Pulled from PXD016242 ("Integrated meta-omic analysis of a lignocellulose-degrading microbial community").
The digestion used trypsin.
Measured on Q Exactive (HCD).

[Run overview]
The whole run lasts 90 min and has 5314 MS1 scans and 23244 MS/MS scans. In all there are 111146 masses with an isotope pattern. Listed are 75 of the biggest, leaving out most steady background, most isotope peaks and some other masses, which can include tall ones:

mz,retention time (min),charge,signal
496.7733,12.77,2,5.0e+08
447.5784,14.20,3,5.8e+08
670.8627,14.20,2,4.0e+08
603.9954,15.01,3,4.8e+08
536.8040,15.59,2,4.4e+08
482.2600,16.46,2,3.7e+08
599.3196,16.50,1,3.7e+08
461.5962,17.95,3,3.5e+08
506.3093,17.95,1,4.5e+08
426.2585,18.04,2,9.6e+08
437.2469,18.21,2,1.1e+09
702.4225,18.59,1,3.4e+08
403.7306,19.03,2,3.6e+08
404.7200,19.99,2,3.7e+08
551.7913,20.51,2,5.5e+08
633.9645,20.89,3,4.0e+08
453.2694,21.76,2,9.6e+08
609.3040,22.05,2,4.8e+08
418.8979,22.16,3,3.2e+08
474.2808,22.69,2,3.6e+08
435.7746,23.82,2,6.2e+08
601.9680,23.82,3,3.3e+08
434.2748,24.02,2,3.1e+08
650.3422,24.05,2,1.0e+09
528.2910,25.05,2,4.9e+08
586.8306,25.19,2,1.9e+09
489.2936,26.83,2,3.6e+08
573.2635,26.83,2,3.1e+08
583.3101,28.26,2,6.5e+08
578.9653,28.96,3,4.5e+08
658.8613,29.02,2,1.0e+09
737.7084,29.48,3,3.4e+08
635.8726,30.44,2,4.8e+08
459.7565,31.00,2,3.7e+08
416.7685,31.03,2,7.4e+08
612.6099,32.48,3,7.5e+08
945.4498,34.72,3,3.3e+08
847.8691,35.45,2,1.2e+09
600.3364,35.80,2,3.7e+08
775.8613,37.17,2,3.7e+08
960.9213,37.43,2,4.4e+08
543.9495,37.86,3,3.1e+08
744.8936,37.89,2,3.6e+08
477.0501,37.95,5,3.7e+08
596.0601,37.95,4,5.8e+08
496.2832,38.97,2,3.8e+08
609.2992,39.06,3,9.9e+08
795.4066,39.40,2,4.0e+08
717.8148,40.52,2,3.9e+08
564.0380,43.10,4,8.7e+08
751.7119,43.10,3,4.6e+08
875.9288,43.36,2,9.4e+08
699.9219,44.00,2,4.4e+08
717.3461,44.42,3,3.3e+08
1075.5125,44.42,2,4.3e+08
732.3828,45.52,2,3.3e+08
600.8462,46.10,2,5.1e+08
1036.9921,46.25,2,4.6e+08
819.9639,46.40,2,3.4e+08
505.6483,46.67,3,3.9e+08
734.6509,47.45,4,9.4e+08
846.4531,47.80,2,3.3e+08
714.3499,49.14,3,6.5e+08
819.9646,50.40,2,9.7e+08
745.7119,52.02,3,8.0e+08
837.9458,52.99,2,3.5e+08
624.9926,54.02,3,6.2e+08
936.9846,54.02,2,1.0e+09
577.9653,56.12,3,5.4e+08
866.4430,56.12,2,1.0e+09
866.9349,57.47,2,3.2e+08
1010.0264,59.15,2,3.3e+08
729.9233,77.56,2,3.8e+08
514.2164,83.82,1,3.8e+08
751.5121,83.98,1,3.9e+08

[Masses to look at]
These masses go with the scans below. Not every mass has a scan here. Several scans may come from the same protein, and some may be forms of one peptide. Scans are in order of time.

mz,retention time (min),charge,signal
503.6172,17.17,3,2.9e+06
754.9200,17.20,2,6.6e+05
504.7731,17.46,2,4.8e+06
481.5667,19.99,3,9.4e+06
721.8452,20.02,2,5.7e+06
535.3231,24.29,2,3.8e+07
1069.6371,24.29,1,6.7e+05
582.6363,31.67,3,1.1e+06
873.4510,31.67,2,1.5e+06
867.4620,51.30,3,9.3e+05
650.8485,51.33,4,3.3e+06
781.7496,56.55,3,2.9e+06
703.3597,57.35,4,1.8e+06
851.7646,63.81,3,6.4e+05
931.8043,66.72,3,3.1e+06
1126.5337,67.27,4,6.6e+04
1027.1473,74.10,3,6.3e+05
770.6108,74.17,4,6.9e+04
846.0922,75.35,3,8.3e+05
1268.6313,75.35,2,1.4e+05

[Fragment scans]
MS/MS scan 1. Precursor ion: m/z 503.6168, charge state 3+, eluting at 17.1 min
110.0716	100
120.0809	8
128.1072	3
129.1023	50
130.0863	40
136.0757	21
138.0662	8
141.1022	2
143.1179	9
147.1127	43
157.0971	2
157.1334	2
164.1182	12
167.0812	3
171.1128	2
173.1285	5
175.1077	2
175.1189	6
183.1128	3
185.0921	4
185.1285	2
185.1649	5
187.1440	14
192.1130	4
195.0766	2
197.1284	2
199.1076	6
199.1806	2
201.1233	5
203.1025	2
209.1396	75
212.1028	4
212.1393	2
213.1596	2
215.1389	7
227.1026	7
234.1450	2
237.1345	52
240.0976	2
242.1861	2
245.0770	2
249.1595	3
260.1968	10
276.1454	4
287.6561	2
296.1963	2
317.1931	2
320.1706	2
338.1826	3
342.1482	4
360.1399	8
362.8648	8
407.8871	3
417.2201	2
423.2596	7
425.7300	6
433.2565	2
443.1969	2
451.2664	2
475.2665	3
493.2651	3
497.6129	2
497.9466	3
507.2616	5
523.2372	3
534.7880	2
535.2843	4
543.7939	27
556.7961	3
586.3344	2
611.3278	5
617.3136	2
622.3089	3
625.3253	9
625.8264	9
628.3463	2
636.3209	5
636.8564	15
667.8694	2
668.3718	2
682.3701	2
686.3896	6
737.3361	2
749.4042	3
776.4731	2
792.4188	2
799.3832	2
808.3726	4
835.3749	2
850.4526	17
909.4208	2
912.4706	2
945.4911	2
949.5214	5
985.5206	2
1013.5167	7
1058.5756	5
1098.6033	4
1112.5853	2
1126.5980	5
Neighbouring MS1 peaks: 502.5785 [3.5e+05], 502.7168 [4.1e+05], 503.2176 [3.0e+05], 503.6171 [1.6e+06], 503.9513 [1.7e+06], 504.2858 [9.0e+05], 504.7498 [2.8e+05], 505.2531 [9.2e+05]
Peptide: HVTIINRHDYLK - 99%
Assigned peaks:
147.1127,y1
260.1968,y2
423.2596,y3
945.4911,y7
1058.5756,y8
586.3344,y9^2
636.8564,y10^2
686.3896,y11^2
237.1345,b2
338.1826,b3
451.2664,b4
543.7939,b9^2
625.3253,b10^2
129.1023,y1-18
130.0863,y1-17
242.1861,y2-18
628.3463,y10-17^2
320.1706,b3-18
433.2565,b4-18
534.7880,b9-18^2
535.2843,b9-17^2
209.1396,a2
497.6129,precursor-18^3
173.1285,int. VT-28
183.1128,int. VT-18
187.1440,int. TI-28
197.1284,int. TI-18
201.1233,int. VT
215.1389,int. TI
523.2372,int. NRHD
110.0716,imm(H)
136.0757,imm(Y)
497.9466,precursor-18^3 iso1
625.8264,b10^2 iso1

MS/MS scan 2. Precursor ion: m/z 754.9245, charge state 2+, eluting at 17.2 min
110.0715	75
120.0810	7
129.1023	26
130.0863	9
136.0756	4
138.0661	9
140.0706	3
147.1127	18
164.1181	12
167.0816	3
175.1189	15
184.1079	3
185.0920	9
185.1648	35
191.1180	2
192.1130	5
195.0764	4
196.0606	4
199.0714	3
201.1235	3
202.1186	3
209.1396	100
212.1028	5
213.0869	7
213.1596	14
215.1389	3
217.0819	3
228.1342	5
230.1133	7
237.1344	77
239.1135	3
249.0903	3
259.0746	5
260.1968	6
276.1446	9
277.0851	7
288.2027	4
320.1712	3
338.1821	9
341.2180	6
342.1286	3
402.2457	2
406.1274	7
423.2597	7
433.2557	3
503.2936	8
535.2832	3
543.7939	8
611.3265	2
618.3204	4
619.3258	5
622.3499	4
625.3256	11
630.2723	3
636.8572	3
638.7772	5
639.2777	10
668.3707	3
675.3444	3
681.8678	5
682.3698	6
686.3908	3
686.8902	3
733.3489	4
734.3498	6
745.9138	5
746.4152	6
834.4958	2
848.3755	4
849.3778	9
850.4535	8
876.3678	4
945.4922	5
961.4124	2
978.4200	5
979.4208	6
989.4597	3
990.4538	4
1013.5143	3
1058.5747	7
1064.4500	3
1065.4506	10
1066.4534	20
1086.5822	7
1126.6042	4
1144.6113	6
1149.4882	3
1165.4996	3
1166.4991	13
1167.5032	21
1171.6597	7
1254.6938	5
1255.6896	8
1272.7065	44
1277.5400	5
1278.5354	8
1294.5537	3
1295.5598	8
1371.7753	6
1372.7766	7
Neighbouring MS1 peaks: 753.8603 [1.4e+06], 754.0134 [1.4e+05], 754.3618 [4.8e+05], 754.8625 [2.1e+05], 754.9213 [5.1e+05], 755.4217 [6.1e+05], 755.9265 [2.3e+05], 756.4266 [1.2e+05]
The same neutral mass as scan 1, in a different charge state and at about the same time. Recurring here: scan 1's b10^2, y1, y2, y3, y7, y8, y10^2 and y11^2.
Peptide: HVTIINRHDYLK - 99%
Assigned peaks:
147.1127,y1
260.1968,y2
423.2597,y3
675.3444,y5
945.4922,y7
1058.5747,y8
1171.6597,y9
1272.7065,y10
636.8572,y10^2
1371.7753,y11
686.3908,y11^2
237.1344,b2
338.1821,b3
834.4958,b7
1086.5822,b9
543.7939,b9^2
625.3256,b10^2
681.8678,b11^2
129.1023,y1-18
130.0863,y1-17
1254.6938,y10-18
1255.6896,y10-17
320.1712,b3-18
433.2557,b4-18
535.2832,b9-17^2
209.1396,a2
745.9138,precursor-18^2
201.1235,int. VT
215.1389,int. TI
228.1342,int. IN
110.0715,imm(H)
136.0756,imm(Y)
682.3698,b11^2 iso1
686.8902,y11^2 iso1
746.4152,precursor-18^2 iso1
1372.7766,y11 iso1
Further peaks fit a co-eluting peptide: LVQTSEDDDTNIR [z=2] - y1 175.1189, b2 213.1596, y2 288.2027, b3 341.2180, y3 402.2457, y4 503.2936, y5 618.3204, y6 733.3489, y7 848.3755, y9 1064.4500, y10 1165.4996

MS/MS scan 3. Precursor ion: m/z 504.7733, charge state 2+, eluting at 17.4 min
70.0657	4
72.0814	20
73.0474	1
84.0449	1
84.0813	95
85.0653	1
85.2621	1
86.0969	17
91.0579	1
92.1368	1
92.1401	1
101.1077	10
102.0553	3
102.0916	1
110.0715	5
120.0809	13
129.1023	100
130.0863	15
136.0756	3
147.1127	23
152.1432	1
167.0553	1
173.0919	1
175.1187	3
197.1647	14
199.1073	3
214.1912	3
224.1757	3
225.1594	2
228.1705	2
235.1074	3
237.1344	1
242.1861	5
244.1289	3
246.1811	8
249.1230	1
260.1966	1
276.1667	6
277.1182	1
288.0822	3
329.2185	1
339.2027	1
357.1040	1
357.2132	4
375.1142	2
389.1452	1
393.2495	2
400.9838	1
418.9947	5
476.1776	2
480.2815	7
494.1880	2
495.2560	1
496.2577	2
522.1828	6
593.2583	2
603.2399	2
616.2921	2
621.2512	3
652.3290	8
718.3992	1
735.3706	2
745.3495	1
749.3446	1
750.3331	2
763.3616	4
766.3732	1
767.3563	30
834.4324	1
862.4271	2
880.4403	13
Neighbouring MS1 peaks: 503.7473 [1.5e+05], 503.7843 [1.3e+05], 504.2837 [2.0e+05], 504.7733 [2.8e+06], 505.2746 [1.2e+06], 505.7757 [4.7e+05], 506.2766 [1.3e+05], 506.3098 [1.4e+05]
Peptide: KIN(+0.98)GDSFVK - 99%
Assigned peaks:
147.1127,y1
246.1811,y2
393.2495,y3
480.2815,y4
652.3290,y6
767.3563,y7
880.4403,y8
242.1861,b2
357.2132,b3
616.2921,b6
763.3616,b7
862.4271,b8
129.1023,y1-18
130.0863,y1-17
228.1705,y2-18
749.3446,y7-18
750.3331,y7-17
224.1757,b2-18
225.1594,b2-17
339.2027,b3-18
199.1073,b4-17^2
745.3495,b7-18
101.1077,a1
214.1912,a2
329.2185,a3
735.3706,a7
834.4324,a8
496.2577,precursor-17^2
235.1074,int. SF
288.0822,int. N(+0.98)GD
375.1142,int. N(+0.98)GDS
72.0814,imm(V)
84.0813,imm(K-17)
86.0969,imm(L/I)
120.0809,imm(F)

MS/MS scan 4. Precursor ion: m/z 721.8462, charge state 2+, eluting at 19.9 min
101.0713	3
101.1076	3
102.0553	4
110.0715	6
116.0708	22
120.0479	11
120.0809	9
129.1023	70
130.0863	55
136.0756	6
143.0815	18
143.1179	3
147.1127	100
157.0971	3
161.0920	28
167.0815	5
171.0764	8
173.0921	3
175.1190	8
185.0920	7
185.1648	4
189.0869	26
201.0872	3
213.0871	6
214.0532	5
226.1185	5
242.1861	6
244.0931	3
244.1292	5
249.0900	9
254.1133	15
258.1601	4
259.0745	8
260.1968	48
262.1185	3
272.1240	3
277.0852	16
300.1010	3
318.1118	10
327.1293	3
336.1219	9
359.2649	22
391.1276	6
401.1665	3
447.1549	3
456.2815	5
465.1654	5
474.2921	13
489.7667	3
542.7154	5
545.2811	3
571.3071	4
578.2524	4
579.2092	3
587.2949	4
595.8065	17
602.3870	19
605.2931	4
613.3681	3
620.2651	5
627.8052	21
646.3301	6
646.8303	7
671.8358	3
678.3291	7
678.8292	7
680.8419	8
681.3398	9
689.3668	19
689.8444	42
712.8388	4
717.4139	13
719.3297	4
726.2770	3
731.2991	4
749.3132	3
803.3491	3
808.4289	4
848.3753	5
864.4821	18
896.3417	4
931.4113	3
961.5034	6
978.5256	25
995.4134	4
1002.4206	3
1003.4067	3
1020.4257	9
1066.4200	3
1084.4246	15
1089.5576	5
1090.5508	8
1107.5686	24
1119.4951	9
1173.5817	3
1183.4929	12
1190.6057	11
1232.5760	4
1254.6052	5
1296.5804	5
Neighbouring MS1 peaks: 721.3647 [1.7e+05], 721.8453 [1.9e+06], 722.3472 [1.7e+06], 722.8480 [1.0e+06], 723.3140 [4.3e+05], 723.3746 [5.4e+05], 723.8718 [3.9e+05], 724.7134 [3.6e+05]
Peptide: STM(+15.99)ENFDKDVLK - 99%
Assigned peaks:
147.1127,y1
260.1968,y2
359.2649,y3
474.2921,y4
602.3870,y5
717.4139,y6
864.4821,y7
978.5256,y8
489.7667,y8^2
1107.5686,y9
1254.6052,y10
627.8052,y10^2
678.3291,y11^2
189.0869,b2
336.1219,b3
465.1654,b4
579.2092,b5
726.2770,b6
1084.4246,b9
542.7154,b9^2
1183.4929,b10
1296.5804,b11
129.1023,y1-18
130.0863,y1-17
242.1861,y2-18
456.2815,y4-18
961.5034,y8-17
1089.5576,y9-18
1090.5508,y9-17
545.2811,y9-18^2
1190.6057,y10-64
595.8065,y10-64^2
646.3301,y11-64^2
171.0764,b2-18
272.1240,b3-64
318.1118,b3-18
401.1665,b4-64
447.1549,b4-18
1020.4257,b9-64
1066.4200,b9-18
1119.4951,b10-64
1232.5760,b11-64
161.0920,a2
689.8444,precursor-64^2
712.8388,precursor-18^2
244.0931,int. EN
244.1292,int. DK
249.0900,int. TM(+15.99)
259.0745,int. M(+15.99)E-18
262.1185,int. NF
277.0852,int. M(+15.99)E
391.1276,int. M(+15.99)EN
101.1076,imm(K)
102.0553,imm(E)
120.0809,imm(F)
646.8303,y11-64^2 iso1
678.8292,y11^2 iso1

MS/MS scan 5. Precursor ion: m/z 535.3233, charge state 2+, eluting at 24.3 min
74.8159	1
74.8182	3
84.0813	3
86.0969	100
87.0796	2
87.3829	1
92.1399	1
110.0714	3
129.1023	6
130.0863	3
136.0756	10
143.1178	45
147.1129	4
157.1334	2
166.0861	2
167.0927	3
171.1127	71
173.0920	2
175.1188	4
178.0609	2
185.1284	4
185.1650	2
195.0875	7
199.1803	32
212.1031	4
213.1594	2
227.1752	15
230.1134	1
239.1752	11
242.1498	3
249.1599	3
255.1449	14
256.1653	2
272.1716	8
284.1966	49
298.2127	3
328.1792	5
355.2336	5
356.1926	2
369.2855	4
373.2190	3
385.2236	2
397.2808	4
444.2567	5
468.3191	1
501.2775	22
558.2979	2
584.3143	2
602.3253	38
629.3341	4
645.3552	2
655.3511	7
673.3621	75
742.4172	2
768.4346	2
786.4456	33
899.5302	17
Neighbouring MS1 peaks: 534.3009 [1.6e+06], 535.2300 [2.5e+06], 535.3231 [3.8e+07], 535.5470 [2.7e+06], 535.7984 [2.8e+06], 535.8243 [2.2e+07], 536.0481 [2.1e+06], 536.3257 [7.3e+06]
Peptide: AVLIATGATPR - 99%
Assigned peaks:
175.1188,y1
272.1716,y2
373.2190,y3
444.2567,y4
501.2775,y5
602.3253,y6
673.3621,y7
786.4456,y8
899.5302,y9
171.1127,b2
284.1966,b3
397.2808,b4
468.3191,b5
255.1449,y2-17
356.1926,y3-17
584.3143,y6-18
655.3511,y7-18
328.1792,y7-18^2
768.4346,y8-18
143.1178,a2
369.2855,a4
157.1334,int. IA-28
173.0920,int. AT
185.1284,int. IA
185.1650,int. VL-28
199.1803,int. LI-28
212.1031,int. ATG-18
213.1594,int. VL
227.1752,int. LI
230.1134,int. ATG
298.2127,int. LIA
86.0969,imm(L/I)

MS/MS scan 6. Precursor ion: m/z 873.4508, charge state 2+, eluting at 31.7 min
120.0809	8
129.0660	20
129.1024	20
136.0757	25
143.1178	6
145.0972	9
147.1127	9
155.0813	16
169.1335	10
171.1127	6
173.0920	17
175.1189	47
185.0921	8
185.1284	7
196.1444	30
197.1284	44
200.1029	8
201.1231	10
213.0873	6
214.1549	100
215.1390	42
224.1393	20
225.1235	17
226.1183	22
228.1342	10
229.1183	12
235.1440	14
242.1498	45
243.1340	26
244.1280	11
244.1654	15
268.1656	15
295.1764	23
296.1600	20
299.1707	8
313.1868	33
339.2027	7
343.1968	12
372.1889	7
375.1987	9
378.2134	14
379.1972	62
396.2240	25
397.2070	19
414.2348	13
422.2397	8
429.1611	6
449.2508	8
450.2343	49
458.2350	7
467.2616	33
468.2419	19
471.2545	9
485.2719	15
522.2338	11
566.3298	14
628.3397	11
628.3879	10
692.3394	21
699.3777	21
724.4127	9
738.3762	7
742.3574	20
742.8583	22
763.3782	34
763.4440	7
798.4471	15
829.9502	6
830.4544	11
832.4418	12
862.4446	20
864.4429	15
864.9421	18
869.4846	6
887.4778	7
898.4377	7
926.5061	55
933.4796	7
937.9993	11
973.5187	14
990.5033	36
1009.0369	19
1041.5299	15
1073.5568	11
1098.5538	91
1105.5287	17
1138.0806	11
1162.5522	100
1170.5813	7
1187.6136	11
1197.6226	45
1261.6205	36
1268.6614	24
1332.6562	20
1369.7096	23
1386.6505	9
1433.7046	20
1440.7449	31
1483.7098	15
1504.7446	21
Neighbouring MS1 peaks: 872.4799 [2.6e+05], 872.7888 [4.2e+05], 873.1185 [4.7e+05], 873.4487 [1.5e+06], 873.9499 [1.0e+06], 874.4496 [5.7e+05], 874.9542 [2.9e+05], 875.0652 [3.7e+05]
Peptide: QIATAVGDGAVAGIM(+15.99)AER - 99%
Assigned peaks:
175.1189,y1
375.1987,y3
522.2338,y4
692.3394,y6
763.3782,y7
862.4446,y8
933.4796,y9
990.5033,y10
1105.5287,y11
1162.5522,y12
1261.6205,y13
1332.6562,y14
1433.7046,y15
1504.7446,y16
242.1498,b2
313.1868,b3
414.2348,b4
485.2719,b5
628.3397,y6-64
699.3777,y7-64
798.4471,y8-64
869.4846,y9-64
458.2350,y9-18^2
926.5061,y10-64
1041.5299,y11-64
1098.5538,y12-64
1197.6226,y13-64
1268.6614,y14-64
1369.7096,y15-64
1440.7449,y16-64
224.1393,b2-18
225.1235,b2-17
295.1764,b3-18
296.1600,b3-17
396.2240,b4-18
397.2070,b4-17
467.2616,b5-18
468.2419,b5-17
566.3298,b6-18
738.3762,b8-18
214.1549,a2
864.4429,precursor-18^2
129.0660,int. GA
143.1178,int. AV-28
145.0972,int. AT-28
155.0813,int. AT-18
171.1127,int. AV
173.0920,int. AT
185.1284,int. IA
226.1183,int. ATA-18
228.1342,int. AVG
244.1280,int. ATA
299.1707,int. GAVA
343.1968,int. ATAV
864.9421,precursor-18^2 iso1

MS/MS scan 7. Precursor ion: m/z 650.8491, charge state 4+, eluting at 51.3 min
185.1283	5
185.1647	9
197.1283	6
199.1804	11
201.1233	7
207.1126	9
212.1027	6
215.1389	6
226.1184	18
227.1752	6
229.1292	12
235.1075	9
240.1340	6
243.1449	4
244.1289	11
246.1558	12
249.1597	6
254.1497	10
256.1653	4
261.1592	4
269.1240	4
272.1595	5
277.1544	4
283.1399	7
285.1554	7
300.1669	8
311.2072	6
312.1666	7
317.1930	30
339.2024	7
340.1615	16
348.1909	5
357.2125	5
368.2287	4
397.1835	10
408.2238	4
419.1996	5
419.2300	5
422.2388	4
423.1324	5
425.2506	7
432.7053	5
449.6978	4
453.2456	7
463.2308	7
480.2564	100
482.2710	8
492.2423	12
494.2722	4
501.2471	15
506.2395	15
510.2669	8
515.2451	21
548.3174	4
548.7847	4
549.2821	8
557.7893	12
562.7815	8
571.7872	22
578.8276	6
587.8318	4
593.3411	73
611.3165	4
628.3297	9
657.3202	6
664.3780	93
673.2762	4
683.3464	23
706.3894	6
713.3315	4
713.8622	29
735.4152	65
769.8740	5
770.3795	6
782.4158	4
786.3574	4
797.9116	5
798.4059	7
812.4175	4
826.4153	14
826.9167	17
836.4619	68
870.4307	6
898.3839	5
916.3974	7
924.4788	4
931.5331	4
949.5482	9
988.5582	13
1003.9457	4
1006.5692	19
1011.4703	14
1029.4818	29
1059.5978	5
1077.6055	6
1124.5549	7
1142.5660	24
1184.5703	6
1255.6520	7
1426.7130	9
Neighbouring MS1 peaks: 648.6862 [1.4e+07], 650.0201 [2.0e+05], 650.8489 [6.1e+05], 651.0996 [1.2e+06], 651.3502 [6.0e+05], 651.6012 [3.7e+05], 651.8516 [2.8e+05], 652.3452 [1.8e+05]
Peptide: EKVHC(+57.02)DFLILGGGPAGLTAAIYAAR - 99%
Assigned peaks:
246.1558,y2
317.1930,y3
480.2564,y4
593.3411,y5
664.3780,y6
735.4152,y7
836.4619,y8
949.5482,y9
1006.5692,y10
1077.6055,y11
587.8318,y12^2
357.2125,b3
494.2722,b4
916.3974,b7
1029.4818,b8
515.2451,b8^2
1142.5660,b9
571.7872,b9^2
1255.6520,b10
628.3297,b10^2
1426.7130,b13
713.8622,b13^2
797.9116,b15^2
826.4153,b16^2
229.1292,y2-17
300.1669,y3-17
463.2308,y4-17
931.5331,y9-18
988.5582,y10-18
1059.5978,y11-18
578.8276,y12-18^2
240.1340,b2-18
339.2024,b3-18
898.3839,b7-18
449.6978,b7-18^2
1011.4703,b8-18
506.2395,b8-18^2
1124.5549,b9-18
562.7815,b9-18^2
924.4788,b18-18^2
185.1283,int. AI
197.1283,int. LT-18
199.1804,int. LI-28
207.1126,int. YA-28
212.1027,int. GGP
215.1389,int. LT
226.1184,int. GPA
227.1752,int. LI
235.1075,int. YA
244.1289,int. TAA
249.1597,int. IY-28
254.1497,int. GLT-18
256.1653,int. AAI
261.1592,int. FL
269.1240,int. GGGP
272.1595,int. GLT
277.1544,int. IY
283.1399,int. GGPA
285.1554,int. LGGG
348.1909,int. AIY
419.2300,int. AAIY
423.1324,int. C(+57.02)DF
798.4059,b15^2 iso1
826.9167,b16^2 iso1

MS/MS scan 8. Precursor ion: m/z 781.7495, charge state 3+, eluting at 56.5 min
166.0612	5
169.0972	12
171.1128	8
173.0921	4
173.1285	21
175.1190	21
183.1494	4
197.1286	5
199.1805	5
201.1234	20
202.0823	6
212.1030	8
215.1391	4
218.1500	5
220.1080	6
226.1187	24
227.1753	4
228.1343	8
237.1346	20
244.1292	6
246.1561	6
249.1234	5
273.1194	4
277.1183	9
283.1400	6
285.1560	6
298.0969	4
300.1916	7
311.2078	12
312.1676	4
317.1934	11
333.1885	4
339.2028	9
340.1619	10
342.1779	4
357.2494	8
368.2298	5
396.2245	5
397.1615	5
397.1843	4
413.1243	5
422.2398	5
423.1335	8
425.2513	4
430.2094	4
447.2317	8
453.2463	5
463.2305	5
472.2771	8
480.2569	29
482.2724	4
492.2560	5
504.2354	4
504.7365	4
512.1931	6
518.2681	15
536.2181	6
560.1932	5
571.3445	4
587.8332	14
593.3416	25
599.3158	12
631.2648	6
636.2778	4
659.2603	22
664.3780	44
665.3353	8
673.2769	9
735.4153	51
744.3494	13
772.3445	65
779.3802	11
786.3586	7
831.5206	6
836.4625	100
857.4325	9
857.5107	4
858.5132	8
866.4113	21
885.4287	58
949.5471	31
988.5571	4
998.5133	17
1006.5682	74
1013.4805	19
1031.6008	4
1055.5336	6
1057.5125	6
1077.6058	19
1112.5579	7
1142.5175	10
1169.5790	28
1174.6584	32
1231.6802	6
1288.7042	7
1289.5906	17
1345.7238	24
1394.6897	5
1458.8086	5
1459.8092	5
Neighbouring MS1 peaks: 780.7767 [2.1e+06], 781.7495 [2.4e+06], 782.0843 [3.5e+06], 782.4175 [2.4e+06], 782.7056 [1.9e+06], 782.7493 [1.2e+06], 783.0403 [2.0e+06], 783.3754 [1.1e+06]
Compared with scan 7, the neutral mass is about 257.14 Da lighter. Shared peaks include that scan's y5, y6, y7, y8, y9, y10, y11 and y12^2. Moved by the same mass: scan 7's b4 to 237.1346 (b2 here), b7 to 659.2603 (b5 here), b8 to 772.3445 (b6 here), b9 to 885.4287 (b7 here), b10 to 998.5133 (b8 here).
Peptide: VHC(+57.02)DFLILGGGPAGLTAAIYAAR - 99%
Assigned peaks:
175.1190,y1
246.1561,y2
317.1934,y3
480.2569,y4
593.3416,y5
664.3780,y6
735.4153,y7
836.4625,y8
949.5471,y9
1006.5682,y10
1077.6058,y11
1174.6584,y12
587.8332,y12^2
1231.6802,y13
1288.7042,y14
1345.7238,y15
1458.8086,y16
237.1346,b2
397.1615,b3
512.1931,b4
659.2603,b5
772.3445,b6
885.4287,b7
998.5133,b8
1055.5336,b9
1112.5579,b10
1169.5790,b11
1394.6897,b14
463.2305,y4-17
988.5571,y10-18
631.2648,a5
744.3494,a6
857.4325,a7
169.0972,int. PA
171.1128,int. LG
173.0921,int. TA
197.1286,int. LT-18
199.1805,int. LI-28
212.1030,int. GGP
215.1391,int. LT
226.1187,int. GPA
227.1753,int. LI
228.1343,int. LGG
244.1292,int. TAA
283.1400,int. GGPA
285.1560,int. LGGG
298.0969,int. HC(+57.02)
339.2028,int. PAGL
413.1243,int. HC(+57.02)D
423.1335,int. C(+57.02)DF
536.2181,int. C(+57.02)DFL
560.1932,int. HC(+57.02)DF
1459.8092,y16 iso1
Further peaks fit a co-eluting peptide: TVVWNGPM(+15.99)GVFEFSNFANGTR [z=3] - b2 201.1234, b3 300.1916, y3 333.1885, y4 447.2317, y5 518.2681, y6 665.3353, y7 779.3802, y8 866.4113, y9 1013.4805, b10 1057.5125, y10 1142.5175, y11 1289.5906

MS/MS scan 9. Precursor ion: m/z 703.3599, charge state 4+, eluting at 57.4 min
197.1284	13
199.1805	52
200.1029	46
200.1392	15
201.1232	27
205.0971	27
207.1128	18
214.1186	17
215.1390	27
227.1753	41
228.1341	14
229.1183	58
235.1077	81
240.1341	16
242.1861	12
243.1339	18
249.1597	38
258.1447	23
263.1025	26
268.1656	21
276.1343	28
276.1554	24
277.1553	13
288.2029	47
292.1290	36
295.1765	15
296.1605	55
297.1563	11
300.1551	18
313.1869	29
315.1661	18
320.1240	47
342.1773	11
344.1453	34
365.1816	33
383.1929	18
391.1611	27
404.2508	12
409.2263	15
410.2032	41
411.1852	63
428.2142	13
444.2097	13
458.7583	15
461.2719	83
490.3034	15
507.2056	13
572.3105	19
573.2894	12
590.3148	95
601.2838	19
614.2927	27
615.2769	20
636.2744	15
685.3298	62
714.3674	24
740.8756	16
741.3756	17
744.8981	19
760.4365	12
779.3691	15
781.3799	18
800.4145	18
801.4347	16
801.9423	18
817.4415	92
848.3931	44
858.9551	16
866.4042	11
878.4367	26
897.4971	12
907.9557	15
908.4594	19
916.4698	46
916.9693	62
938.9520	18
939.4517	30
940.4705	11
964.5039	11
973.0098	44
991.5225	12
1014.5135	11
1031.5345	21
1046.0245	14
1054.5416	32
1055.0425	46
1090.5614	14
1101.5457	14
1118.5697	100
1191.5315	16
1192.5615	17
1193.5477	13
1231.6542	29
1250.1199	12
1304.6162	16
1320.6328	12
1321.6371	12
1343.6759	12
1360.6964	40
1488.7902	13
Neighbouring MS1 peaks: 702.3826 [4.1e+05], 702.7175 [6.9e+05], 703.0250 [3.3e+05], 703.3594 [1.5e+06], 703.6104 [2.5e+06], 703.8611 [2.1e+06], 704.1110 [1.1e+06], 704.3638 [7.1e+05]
Peptide: QALDFGAYIDDLKEISDVNLEGKEK - 99%
Assigned peaks:
276.1554,y2
404.2508,y3
461.2719,y4
590.3148,y5
817.4415,y7
409.2263,y7^2
458.7583,y8^2
1031.5345,y9
1118.5697,y10
1231.6542,y11
1360.6964,y12
1488.7902,y13
744.8981,y13^2
801.4347,y14^2
858.9551,y15^2
916.4698,y16^2
973.0098,y17^2
1054.5416,y18^2
200.1029,b2
313.1869,b3
428.2142,b4
866.4042,b8
258.1447,y2-18
573.2894,y5-17
800.4145,y7-17
1014.5135,y9-17
1101.5457,y10-17
1343.6759,y12-17
907.9557,y16-17^2
964.5039,y17-17^2
1046.0245,y18-17^2
295.1765,b3-18
296.1605,b3-17
410.2032,b4-18
411.1852,b4-17
614.2927,b6-18
615.2769,b6-17
685.3298,b7-18
848.3931,b8-18
1191.5315,b11-18
1304.6162,b12-18
781.3799,b14-18^2
938.9520,b17-18^2
939.4517,b17-17^2
200.1392,int. NL-28
201.1232,int. IS
205.0971,int. FG
207.1128,int. AY-28
214.1186,int. VN
215.1390,int. EI-28
228.1341,int. NL
229.1183,int. LD
235.1077,int. AY
242.1861,int. LK
243.1339,int. EI
249.1597,int. YI-28
263.1025,int. DF
276.1343,int. FGA
277.1553,int. YI
292.1290,int. GAY
297.1563,int. EGK-18
300.1551,int. ALD
315.1661,int. EGK
320.1240,int. DFG
344.1453,int. IDD
391.1611,int. DFGA
444.2097,int. EGKE
507.2056,int. YIDD
801.9423,y14^2 iso1
908.4594,y16-17^2 iso1
916.9693,y16^2 iso1
1055.0425,y18^2 iso1

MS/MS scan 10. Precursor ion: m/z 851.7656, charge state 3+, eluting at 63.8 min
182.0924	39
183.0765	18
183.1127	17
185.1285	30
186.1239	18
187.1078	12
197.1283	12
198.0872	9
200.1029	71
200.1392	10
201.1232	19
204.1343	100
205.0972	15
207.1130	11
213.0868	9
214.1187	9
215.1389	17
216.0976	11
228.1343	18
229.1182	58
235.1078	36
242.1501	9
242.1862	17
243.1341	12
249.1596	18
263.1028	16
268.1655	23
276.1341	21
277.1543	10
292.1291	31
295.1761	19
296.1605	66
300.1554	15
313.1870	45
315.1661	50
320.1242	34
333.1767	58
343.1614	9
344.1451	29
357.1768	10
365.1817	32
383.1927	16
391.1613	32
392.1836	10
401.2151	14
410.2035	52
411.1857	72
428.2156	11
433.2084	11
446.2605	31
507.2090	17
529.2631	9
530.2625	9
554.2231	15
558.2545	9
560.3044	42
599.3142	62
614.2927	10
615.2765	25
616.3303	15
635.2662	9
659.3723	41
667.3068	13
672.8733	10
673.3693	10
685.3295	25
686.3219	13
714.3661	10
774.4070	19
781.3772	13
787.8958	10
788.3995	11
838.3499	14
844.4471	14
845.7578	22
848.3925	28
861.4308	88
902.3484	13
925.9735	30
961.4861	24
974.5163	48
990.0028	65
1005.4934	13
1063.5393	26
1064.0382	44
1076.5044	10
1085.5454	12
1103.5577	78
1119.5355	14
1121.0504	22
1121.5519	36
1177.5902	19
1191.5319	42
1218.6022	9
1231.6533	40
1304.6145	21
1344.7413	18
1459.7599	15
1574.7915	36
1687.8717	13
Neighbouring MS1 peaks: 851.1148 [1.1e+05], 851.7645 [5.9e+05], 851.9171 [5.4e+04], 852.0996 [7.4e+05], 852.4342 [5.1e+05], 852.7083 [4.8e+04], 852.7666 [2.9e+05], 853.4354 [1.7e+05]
Relative to scan 9, this peptide measures about 257.14 Da lighter. The peaks in common include scan 9's b2, b3 and b4. Shifted by that mass: that scan's y4 to 204.1343 (y2 here), y5 to 333.1767 (y3 here), y7 to 560.3044 (y5 here), y9 to 774.4070 (y7 here), y10 to 861.4308 (y8 here).
Peptide: QALDFGAYIDDLKEISDVNLEGK - 99%
Assigned peaks:
204.1343,y2
333.1767,y3
446.2605,y4
560.3044,y5
659.3723,y6
774.4070,y7
861.4308,y8
974.5163,y9
1103.5577,y10
1231.6533,y11
616.3303,y11^2
1344.7413,y12
672.8733,y12^2
1459.7599,y13
1574.7915,y14
787.8958,y14^2
1687.8717,y15
844.4471,y15^2
925.9735,y16^2
961.4861,y17^2
990.0028,y18^2
1063.5393,y19^2
1121.0504,y20^2
1177.5902,y21^2
200.1029,b2
313.1870,b3
428.2156,b4
186.1239,y2-18
187.1078,y2-17
315.1661,y3-18
1085.5454,y10-18
182.0924,b2-18
183.0765,b2-17
295.1761,b3-18
296.1605,b3-17
410.2035,b4-18
411.1857,b4-17
558.2545,b5-17
614.2927,b6-18
615.2765,b6-17
685.3295,b7-18
848.3925,b8-18
1076.5044,b10-18
1191.5319,b11-18
1304.6145,b12-18
781.3772,b14-18^2
845.7578,precursor-18^3
183.1127,int. IS-18
185.1285,int. AL
200.1392,int. NL-28
201.1232,int. IS
205.0972,int. FG
207.1130,int. AY-28
214.1187,int. VN
215.1389,int. EI-28
228.1343,int. NL
229.1182,int. LD
235.1078,int. AY
242.1862,int. LK
243.1341,int. EI
249.1596,int. YI-28
263.1028,int. DF
276.1341,int. FGA
277.1543,int. YI
292.1291,int. GAY
300.1554,int. ALD
320.1242,int. DFG
344.1451,int. IDD
357.1768,int. NLE
391.1613,int. DFGA
392.1836,int. YID
433.2084,int. LDFG
507.2090,int. YIDD
673.3693,y12^2 iso1
788.3995,y14^2 iso1
1064.0382,y19^2 iso1
1121.5519,y20^2 iso1

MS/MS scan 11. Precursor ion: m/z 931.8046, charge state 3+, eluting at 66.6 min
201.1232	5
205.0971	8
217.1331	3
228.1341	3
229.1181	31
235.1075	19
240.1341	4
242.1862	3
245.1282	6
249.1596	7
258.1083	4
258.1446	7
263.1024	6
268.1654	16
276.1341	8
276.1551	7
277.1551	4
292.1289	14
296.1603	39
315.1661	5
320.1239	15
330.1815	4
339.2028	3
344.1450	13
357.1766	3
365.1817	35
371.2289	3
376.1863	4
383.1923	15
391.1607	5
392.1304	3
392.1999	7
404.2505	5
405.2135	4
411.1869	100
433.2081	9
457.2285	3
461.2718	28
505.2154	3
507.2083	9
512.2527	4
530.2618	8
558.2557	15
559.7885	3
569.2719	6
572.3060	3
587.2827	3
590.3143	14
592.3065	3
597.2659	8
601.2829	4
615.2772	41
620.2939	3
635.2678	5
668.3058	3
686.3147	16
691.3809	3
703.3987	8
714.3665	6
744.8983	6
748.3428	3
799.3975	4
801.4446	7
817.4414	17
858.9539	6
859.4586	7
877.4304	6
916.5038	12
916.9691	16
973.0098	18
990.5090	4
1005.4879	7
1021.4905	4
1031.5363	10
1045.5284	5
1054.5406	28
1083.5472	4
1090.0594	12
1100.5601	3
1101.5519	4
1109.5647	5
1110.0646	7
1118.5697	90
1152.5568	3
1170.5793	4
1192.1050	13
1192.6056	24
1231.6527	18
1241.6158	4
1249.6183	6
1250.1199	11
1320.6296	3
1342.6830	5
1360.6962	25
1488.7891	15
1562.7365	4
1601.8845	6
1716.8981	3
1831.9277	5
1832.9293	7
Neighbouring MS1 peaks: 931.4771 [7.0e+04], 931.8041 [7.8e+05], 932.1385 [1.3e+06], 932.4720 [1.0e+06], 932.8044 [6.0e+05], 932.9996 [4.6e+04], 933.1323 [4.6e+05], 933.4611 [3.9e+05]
Against scan 9, the neutral mass is about 17.02 Da lighter. Recurring here: that scan's y11, y12, y13, y13^2, y14^2, y15^2, y17^2 and y18^2. Moved by the same mass: that scan's b3 to 296.1603, b4 to 411.1869.
Peptide: (-17.03)-QALDFGAYIDDLKEISDVNLEGKEK - 99%
Assigned peaks:
276.1551,y2
404.2505,y3
461.2718,y4
590.3143,y5
703.3987,y6
817.4414,y7
916.5038,y8
1031.5363,y9
1118.5697,y10
559.7885,y10^2
1231.6527,y11
1360.6962,y12
1488.7891,y13
744.8983,y13^2
1601.8845,y14
801.4446,y14^2
1716.8981,y15
858.9539,y15^2
1831.9277,y16
973.0098,y17^2
1054.5406,y18^2
1090.0594,y19^2
1192.1050,y21^2
1249.6183,y22^2
296.1603,b3
411.1869,b4
558.2557,b5
615.2772,b6
686.3147,b7
1562.7365,b14
258.1446,y2-18
572.3060,y5-18
1100.5601,y10-18
1101.5519,y10-17
1342.6830,y12-18
1045.5284,y18-18^2
1109.5647,y20-18^2
1110.0646,y20-17^2
597.2659,b6-18
668.3058,b7-18
268.1654,a3
383.1923,a4
530.2618,a5
587.2827,a6
201.1232,int. IS
205.0971,int. FG
228.1341,int. NL
229.1181,int. LD
235.1075,int. AY
242.1862,int. LK
249.1596,int. YI-28
263.1024,int. DF
276.1341,int. FGA
277.1551,int. YI
292.1289,int. GAY
315.1661,int. EGK
320.1239,int. DFG
344.1450,int. IDD
357.1766,int. NLE
371.2289,int. LKE
376.1863,int. LDF
391.1607,int. DFGA
405.2135,int. GAYI
433.2081,int. LDFG
457.2285,int. IDDL
507.2083,int. YIDD
859.4586,y15^2 iso1
1192.6056,y21^2 iso1
1250.1199,y22^2 iso1
1832.9293,y16 iso1

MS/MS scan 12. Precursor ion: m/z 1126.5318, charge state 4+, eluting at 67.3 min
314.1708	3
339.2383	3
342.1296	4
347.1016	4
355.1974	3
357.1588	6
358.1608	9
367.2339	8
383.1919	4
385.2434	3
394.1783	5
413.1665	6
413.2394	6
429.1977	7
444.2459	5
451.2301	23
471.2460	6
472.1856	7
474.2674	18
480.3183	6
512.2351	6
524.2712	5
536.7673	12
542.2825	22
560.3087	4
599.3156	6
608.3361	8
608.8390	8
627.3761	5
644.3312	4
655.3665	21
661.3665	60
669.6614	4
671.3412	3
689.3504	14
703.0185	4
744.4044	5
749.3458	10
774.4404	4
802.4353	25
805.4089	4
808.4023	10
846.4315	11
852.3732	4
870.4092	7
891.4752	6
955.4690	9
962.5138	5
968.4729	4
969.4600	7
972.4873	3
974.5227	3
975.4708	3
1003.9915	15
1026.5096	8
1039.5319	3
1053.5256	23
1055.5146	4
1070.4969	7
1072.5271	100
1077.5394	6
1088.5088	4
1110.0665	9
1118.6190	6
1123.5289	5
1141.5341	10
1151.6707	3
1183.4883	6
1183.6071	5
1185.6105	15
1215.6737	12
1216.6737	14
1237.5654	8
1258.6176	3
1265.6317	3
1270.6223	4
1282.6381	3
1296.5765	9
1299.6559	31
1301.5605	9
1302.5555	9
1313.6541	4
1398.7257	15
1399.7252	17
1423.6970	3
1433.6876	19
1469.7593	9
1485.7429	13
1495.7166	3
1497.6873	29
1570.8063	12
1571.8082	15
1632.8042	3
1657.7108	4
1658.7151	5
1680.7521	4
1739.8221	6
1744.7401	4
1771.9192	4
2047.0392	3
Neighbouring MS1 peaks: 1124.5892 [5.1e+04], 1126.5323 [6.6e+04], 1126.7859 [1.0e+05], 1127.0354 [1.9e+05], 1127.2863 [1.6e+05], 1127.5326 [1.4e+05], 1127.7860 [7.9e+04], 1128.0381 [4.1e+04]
Peptide: STM(+15.99)ENFDKDVLKSDIPVAVLFYTESC(+57.02)PVC(+57.02)DAFM(+15.99)PIFER - 90%
Assigned peaks:
451.2301,y3
661.3665,y5
808.4023,y6
955.4690,y7
1026.5096,y8
1141.5341,y9
1301.5605,y10
1497.6873,y12
749.3458,y12^2
1657.7108,y13
1744.7401,y14
1183.4883,b10
1296.5765,b11
1739.8221,b15
870.4092,b15^2
968.4729,b17^2
1003.9915,b18^2
669.6614,b18^3
1053.5256,b19^2
1110.0665,b20^2
1183.6071,b21^2
1423.6970,b25^2
744.4044,y6-64
891.4752,y7-64
962.5138,y8-64
1077.5394,y9-64
1123.5289,y9-18
1237.5654,y10-64
1433.6876,y12-64
1680.7521,y14-64
347.1016,int. C(+57.02)DA
357.1588,int. C(+57.02)PV
367.2339,int. PVAV
444.2459,int. LKSD
472.1856,int. PVC(+57.02)D
480.3183,int. PVAVL
1302.5555,y10 iso1
1658.7151,y13 iso1

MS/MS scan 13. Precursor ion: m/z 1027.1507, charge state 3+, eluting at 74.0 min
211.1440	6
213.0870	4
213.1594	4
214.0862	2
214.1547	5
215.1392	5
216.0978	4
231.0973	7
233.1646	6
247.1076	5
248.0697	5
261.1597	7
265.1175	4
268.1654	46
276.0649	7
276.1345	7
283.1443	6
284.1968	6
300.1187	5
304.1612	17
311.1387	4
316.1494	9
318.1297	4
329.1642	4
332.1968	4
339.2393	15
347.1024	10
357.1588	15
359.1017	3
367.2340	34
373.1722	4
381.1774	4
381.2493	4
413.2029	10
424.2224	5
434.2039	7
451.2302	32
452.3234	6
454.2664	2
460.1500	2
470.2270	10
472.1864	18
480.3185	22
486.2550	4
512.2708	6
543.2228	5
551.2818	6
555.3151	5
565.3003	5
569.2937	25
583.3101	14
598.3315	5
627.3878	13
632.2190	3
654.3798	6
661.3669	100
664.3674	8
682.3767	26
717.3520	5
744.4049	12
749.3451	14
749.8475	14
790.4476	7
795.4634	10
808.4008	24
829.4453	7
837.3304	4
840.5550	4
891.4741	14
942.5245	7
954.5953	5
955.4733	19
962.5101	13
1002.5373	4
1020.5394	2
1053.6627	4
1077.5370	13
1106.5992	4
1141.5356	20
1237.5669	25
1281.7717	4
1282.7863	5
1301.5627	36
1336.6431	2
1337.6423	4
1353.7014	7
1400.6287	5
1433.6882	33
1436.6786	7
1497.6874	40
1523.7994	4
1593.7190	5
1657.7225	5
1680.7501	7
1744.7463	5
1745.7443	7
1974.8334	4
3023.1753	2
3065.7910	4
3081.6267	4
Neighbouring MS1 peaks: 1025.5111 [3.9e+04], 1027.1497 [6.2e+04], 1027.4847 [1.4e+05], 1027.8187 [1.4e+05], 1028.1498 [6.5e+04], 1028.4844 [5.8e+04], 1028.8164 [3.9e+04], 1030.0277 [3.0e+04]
Against scan 12, this peptide measures about 1423.67 Da lighter. The peaks in common include scan 12's y6, y7, y9, y10, y12, y12^2, y13 and y14. Shifted by that mass: scan 12's b15 to 316.1494 (b3 here).
Peptide: SDIPVAVLFYTESC(+57.02)PVC(+57.02)DAFM(+15.99)PIFER - 99%
Assigned peaks:
304.1612,y2
451.2302,y3
661.3669,y5
808.4008,y6
955.4733,y7
1141.5356,y9
1301.5627,y10
1400.6287,y11
1497.6874,y12
749.3451,y12^2
1657.7225,y13
1744.7463,y14
1974.8334,y16
316.1494,b3
413.2029,b4
512.2708,b5
583.3101,b6
682.3767,b7
795.4634,b8
942.5245,b9
434.2039,y3-17
744.4049,y6-64
891.4741,y7-64
962.5101,y8-64
1077.5370,y9-64
1237.5669,y10-64
1336.6431,y11-64
1433.6882,y12-64
717.3520,y12-64^2
1593.7190,y13-64
1680.7501,y14-64
565.3003,b6-18
664.3674,b7-18
555.3151,a6
654.3798,a7
211.1440,int. IP
213.0870,int. TE-18
213.1594,int. VL
231.0973,int. TE
233.1646,int. LF-28
247.1076,int. YT-18
248.0697,int. SC(+57.02)
261.1597,int. LF
265.1175,int. YT
268.1654,int. PVA
276.0649,int. C(+57.02)D
283.1443,int. FY-28
284.1968,int. AVL
300.1187,int. TES-18
311.1387,int. FY
318.1297,int. TES
347.1024,int. C(+57.02)DA
357.1588,int. C(+57.02)PV
367.2340,int. PVAV
381.2493,int. IPVA
424.2224,int. LFY
472.1864,int. PVC(+57.02)D
480.3185,int. PVAVL
543.2228,int. PVC(+57.02)DA
627.3878,int. PVAVLF
749.8475,y12^2 iso1
1745.7443,y14 iso1

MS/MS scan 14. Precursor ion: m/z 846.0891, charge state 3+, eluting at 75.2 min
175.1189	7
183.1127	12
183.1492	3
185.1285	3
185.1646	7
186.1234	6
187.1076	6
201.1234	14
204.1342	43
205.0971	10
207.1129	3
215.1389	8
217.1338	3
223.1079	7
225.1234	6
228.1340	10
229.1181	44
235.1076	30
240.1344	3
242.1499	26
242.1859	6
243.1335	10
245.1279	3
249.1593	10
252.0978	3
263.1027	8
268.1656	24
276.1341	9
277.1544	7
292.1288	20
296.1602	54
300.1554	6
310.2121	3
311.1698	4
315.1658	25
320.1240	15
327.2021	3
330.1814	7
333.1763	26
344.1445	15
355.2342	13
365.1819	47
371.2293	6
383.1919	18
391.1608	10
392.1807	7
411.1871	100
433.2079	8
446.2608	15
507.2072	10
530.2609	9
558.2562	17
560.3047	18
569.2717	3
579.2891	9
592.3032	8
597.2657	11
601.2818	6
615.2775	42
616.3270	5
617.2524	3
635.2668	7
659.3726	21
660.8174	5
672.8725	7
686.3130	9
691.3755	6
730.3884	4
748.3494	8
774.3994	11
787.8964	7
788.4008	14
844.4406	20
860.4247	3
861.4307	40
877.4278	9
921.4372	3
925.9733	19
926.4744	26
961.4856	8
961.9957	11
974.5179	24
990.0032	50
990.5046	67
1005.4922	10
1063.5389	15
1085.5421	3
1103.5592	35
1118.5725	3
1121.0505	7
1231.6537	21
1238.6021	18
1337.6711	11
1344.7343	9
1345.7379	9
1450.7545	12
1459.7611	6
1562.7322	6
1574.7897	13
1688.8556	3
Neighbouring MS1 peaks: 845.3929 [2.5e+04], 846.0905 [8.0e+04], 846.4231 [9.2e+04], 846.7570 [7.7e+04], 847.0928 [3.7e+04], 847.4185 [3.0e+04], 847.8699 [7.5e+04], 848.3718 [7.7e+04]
Relative to scan 10, the neutral mass is about 17.03 Da lighter. Shared peaks include scan 10's y14, y14^2, y15^2, y16^2, y17^2, y18^2, y19^2 and y20^2. Shifted by that mass: scan 10's b3 to 296.1602, b4 to 411.1871.
Peptide: (-17.03)-QALDFGAYIDDLKEISDVNLEGK - 98%
Assigned peaks:
204.1342,y2
333.1763,y3
446.2608,y4
560.3047,y5
659.3726,y6
774.3994,y7
861.4307,y8
974.5179,y9
1103.5592,y10
1231.6537,y11
616.3270,y11^2
1344.7343,y12
672.8725,y12^2
1459.7611,y13
730.3884,y13^2
1574.7897,y14
787.8964,y14^2
844.4406,y15^2
925.9733,y16^2
961.4856,y17^2
990.0032,y18^2
1063.5389,y19^2
1121.0505,y20^2
296.1602,b3
411.1871,b4
558.2562,b5
615.2775,b6
686.3130,b7
1562.7322,b14
186.1234,y2-18
187.1076,y2-17
315.1658,y3-18
1085.5421,y10-18
597.2657,b6-18
268.1656,a3
383.1919,a4
530.2609,a5
183.1127,int. IS-18
185.1285,int. AL
201.1234,int. IS
205.0971,int. FG
207.1129,int. AY-28
215.1389,int. EI-28
225.1234,int. EI-18
228.1340,int. NL
229.1181,int. LD
235.1076,int. AY
242.1859,int. LK
243.1335,int. EI
249.1593,int. YI-28
263.1027,int. DF
276.1341,int. FGA
277.1544,int. YI
292.1288,int. GAY
300.1554,int. ALD
320.1240,int. DFG
327.2021,int. VNL
344.1445,int. IDD
371.2293,int. LKE
391.1608,int. DFGA
392.1807,int. YID
433.2079,int. LDFG
507.2072,int. YIDD
926.4744,y16^2 iso1
961.9957,y17^2 iso1
990.5046,y18^2 iso1
1345.7379,y12 iso1

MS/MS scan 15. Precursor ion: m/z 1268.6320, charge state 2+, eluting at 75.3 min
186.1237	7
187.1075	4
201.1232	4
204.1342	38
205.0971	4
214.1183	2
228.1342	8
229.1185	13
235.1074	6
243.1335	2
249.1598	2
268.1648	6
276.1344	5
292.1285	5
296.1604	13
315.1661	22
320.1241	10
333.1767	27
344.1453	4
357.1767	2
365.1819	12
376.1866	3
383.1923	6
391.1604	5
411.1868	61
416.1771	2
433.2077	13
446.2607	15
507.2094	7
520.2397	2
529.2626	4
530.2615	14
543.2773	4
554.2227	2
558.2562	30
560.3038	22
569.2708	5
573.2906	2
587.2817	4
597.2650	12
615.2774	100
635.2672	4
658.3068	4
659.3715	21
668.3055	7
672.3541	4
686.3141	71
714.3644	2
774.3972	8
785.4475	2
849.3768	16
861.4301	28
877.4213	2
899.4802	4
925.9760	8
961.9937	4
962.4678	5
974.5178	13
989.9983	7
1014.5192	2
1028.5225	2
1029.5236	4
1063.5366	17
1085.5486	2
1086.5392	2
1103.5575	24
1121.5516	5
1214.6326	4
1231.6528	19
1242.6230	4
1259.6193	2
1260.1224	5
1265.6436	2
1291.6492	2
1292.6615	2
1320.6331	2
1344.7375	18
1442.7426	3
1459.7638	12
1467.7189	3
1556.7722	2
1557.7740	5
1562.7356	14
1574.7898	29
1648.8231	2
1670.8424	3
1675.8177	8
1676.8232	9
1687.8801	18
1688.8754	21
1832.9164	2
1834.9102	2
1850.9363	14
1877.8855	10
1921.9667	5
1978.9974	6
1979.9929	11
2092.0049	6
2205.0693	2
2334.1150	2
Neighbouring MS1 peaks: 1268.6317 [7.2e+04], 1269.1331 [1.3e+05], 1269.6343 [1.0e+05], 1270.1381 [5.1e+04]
The same neutral mass as scan 14, at another charge and at about the same time. The peaks in common include that scan's y10, y11, y12, y13, y14, y16^2, y18^2 and y19^2.
Peptide: (-17.03)-QALDFGAYIDDLKEISDVNLEGK - 99%
Assigned peaks:
204.1342,y2
333.1767,y3
446.2607,y4
560.3038,y5
659.3715,y6
774.3972,y7
861.4301,y8
974.5178,y9
1103.5575,y10
1231.6528,y11
1344.7375,y12
1459.7638,y13
1574.7898,y14
1687.8801,y15
1850.9363,y16
925.9760,y16^2
1921.9667,y17
1978.9974,y18
989.9983,y18^2
1063.5366,y19^2
296.1604,b3
411.1868,b4
558.2562,b5
615.2774,b6
686.3141,b7
849.3768,b8
962.4678,b9
1562.7356,b14
1675.8177,b15
1877.8855,b17
186.1237,y2-18
187.1075,y2-17
315.1661,y3-18
543.2773,y5-17
1085.5486,y10-18
1086.5392,y10-17
1214.6326,y11-17
1442.7426,y13-17
1556.7722,y14-18
1557.7740,y14-17
1670.8424,y15-17
1832.9164,y16-18
597.2650,b6-18
668.3055,b7-18
268.1648,a3
383.1923,a4
530.2615,a5
587.2817,a6
1259.6193,precursor-18^2
1260.1224,precursor-17^2
201.1232,int. IS
205.0971,int. FG
214.1183,int. VN
228.1342,int. NL
229.1185,int. LD
235.1074,int. AY
243.1335,int. EI
276.1344,int. FGA
292.1285,int. GAY
320.1241,int. DFG
344.1453,int. IDD
357.1767,int. NLE
376.1866,int. LDF
391.1604,int. DFGA
416.1771,int. SDVN
433.2077,int. LDFG
507.2094,int. YIDD
1676.8232,b15 iso1
1688.8754,y15 iso1
1979.9929,y18 iso1

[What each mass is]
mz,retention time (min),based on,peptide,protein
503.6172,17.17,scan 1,HVTIINRHDYLK,Thioredoxin reductase (A3DGT5)
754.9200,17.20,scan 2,HVTIINRHDYLK,Thioredoxin reductase (A3DGT5)
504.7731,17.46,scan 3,KIN(+0.98)GDSFVK,Thioredoxin reductase (A3DGT5)
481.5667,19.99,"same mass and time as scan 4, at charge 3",STM(+15.99)ENFDKDVLK,Thioredoxin reductase (A3DGT5)
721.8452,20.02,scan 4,STM(+15.99)ENFDKDVLK,Thioredoxin reductase (A3DGT5)
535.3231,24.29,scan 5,AVLIATGATPR,Thioredoxin reductase (A3DGT5)
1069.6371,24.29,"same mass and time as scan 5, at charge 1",AVLIATGATPR,Thioredoxin reductase (A3DGT5)
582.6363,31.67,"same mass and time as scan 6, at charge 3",QIATAVGDGAVAGIM(+15.99)AER,Thioredoxin reductase (A3DGT5)
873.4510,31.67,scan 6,QIATAVGDGAVAGIM(+15.99)AER,Thioredoxin reductase (A3DGT5)
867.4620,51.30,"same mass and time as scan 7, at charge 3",EKVHC(+57.02)DFLILGGGPAGLTAAIYAAR,Thioredoxin reductase (A3DGT5)
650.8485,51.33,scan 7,EKVHC(+57.02)DFLILGGGPAGLTAAIYAAR,Thioredoxin reductase (A3DGT5)
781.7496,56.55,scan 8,VHC(+57.02)DFLILGGGPAGLTAAIYAAR,Thioredoxin reductase (A3DGT5)
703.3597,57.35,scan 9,QALDFGAYIDDLKEISDVNLEGKEK,Thioredoxin reductase (A3DGT5)
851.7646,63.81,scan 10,QALDFGAYIDDLKEISDVNLEGK,Thioredoxin reductase (A3DGT5)
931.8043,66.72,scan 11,(-17.03)-QALDFGAYIDDLKEISDVNLEGKEK,Thioredoxin reductase (A3DGT5)
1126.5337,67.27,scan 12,STM(+15.99)ENFDKDVLKSDIPVAVLFYTESC(+57.02)PVC(+57.02)DAFM(+15.99)PIFER,Thioredoxin reductase (A3DGT5)
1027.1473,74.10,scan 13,SDIPVAVLFYTESC(+57.02)PVC(+57.02)DAFM(+15.99)PIFER,Thioredoxin reductase (A3DGT5)
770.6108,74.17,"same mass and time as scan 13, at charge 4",SDIPVAVLFYTESC(+57.02)PVC(+57.02)DAFM(+15.99)PIFER,Thioredoxin reductase (A3DGT5)
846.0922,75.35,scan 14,(-17.03)-QALDFGAYIDDLKEISDVNLEGK,Thioredoxin reductase (A3DGT5)
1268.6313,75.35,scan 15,(-17.03)-QALDFGAYIDDLKEISDVNLEGK,Thioredoxin reductase (A3DGT5)

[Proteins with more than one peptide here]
- Scans 1, 2, 3, 4, 5, 6, 7, 8, 9, 10, 11, 12, 13, 14 and 15: 11 peptides of Thioredoxin reductase (Cthe_1946, A3DGT5, Acetivibrio thermocellus). These scans cover residues 8-45, 119-143, 188-212, 225-235, 288-299, 324-332 and 403-420 of its 427 residues.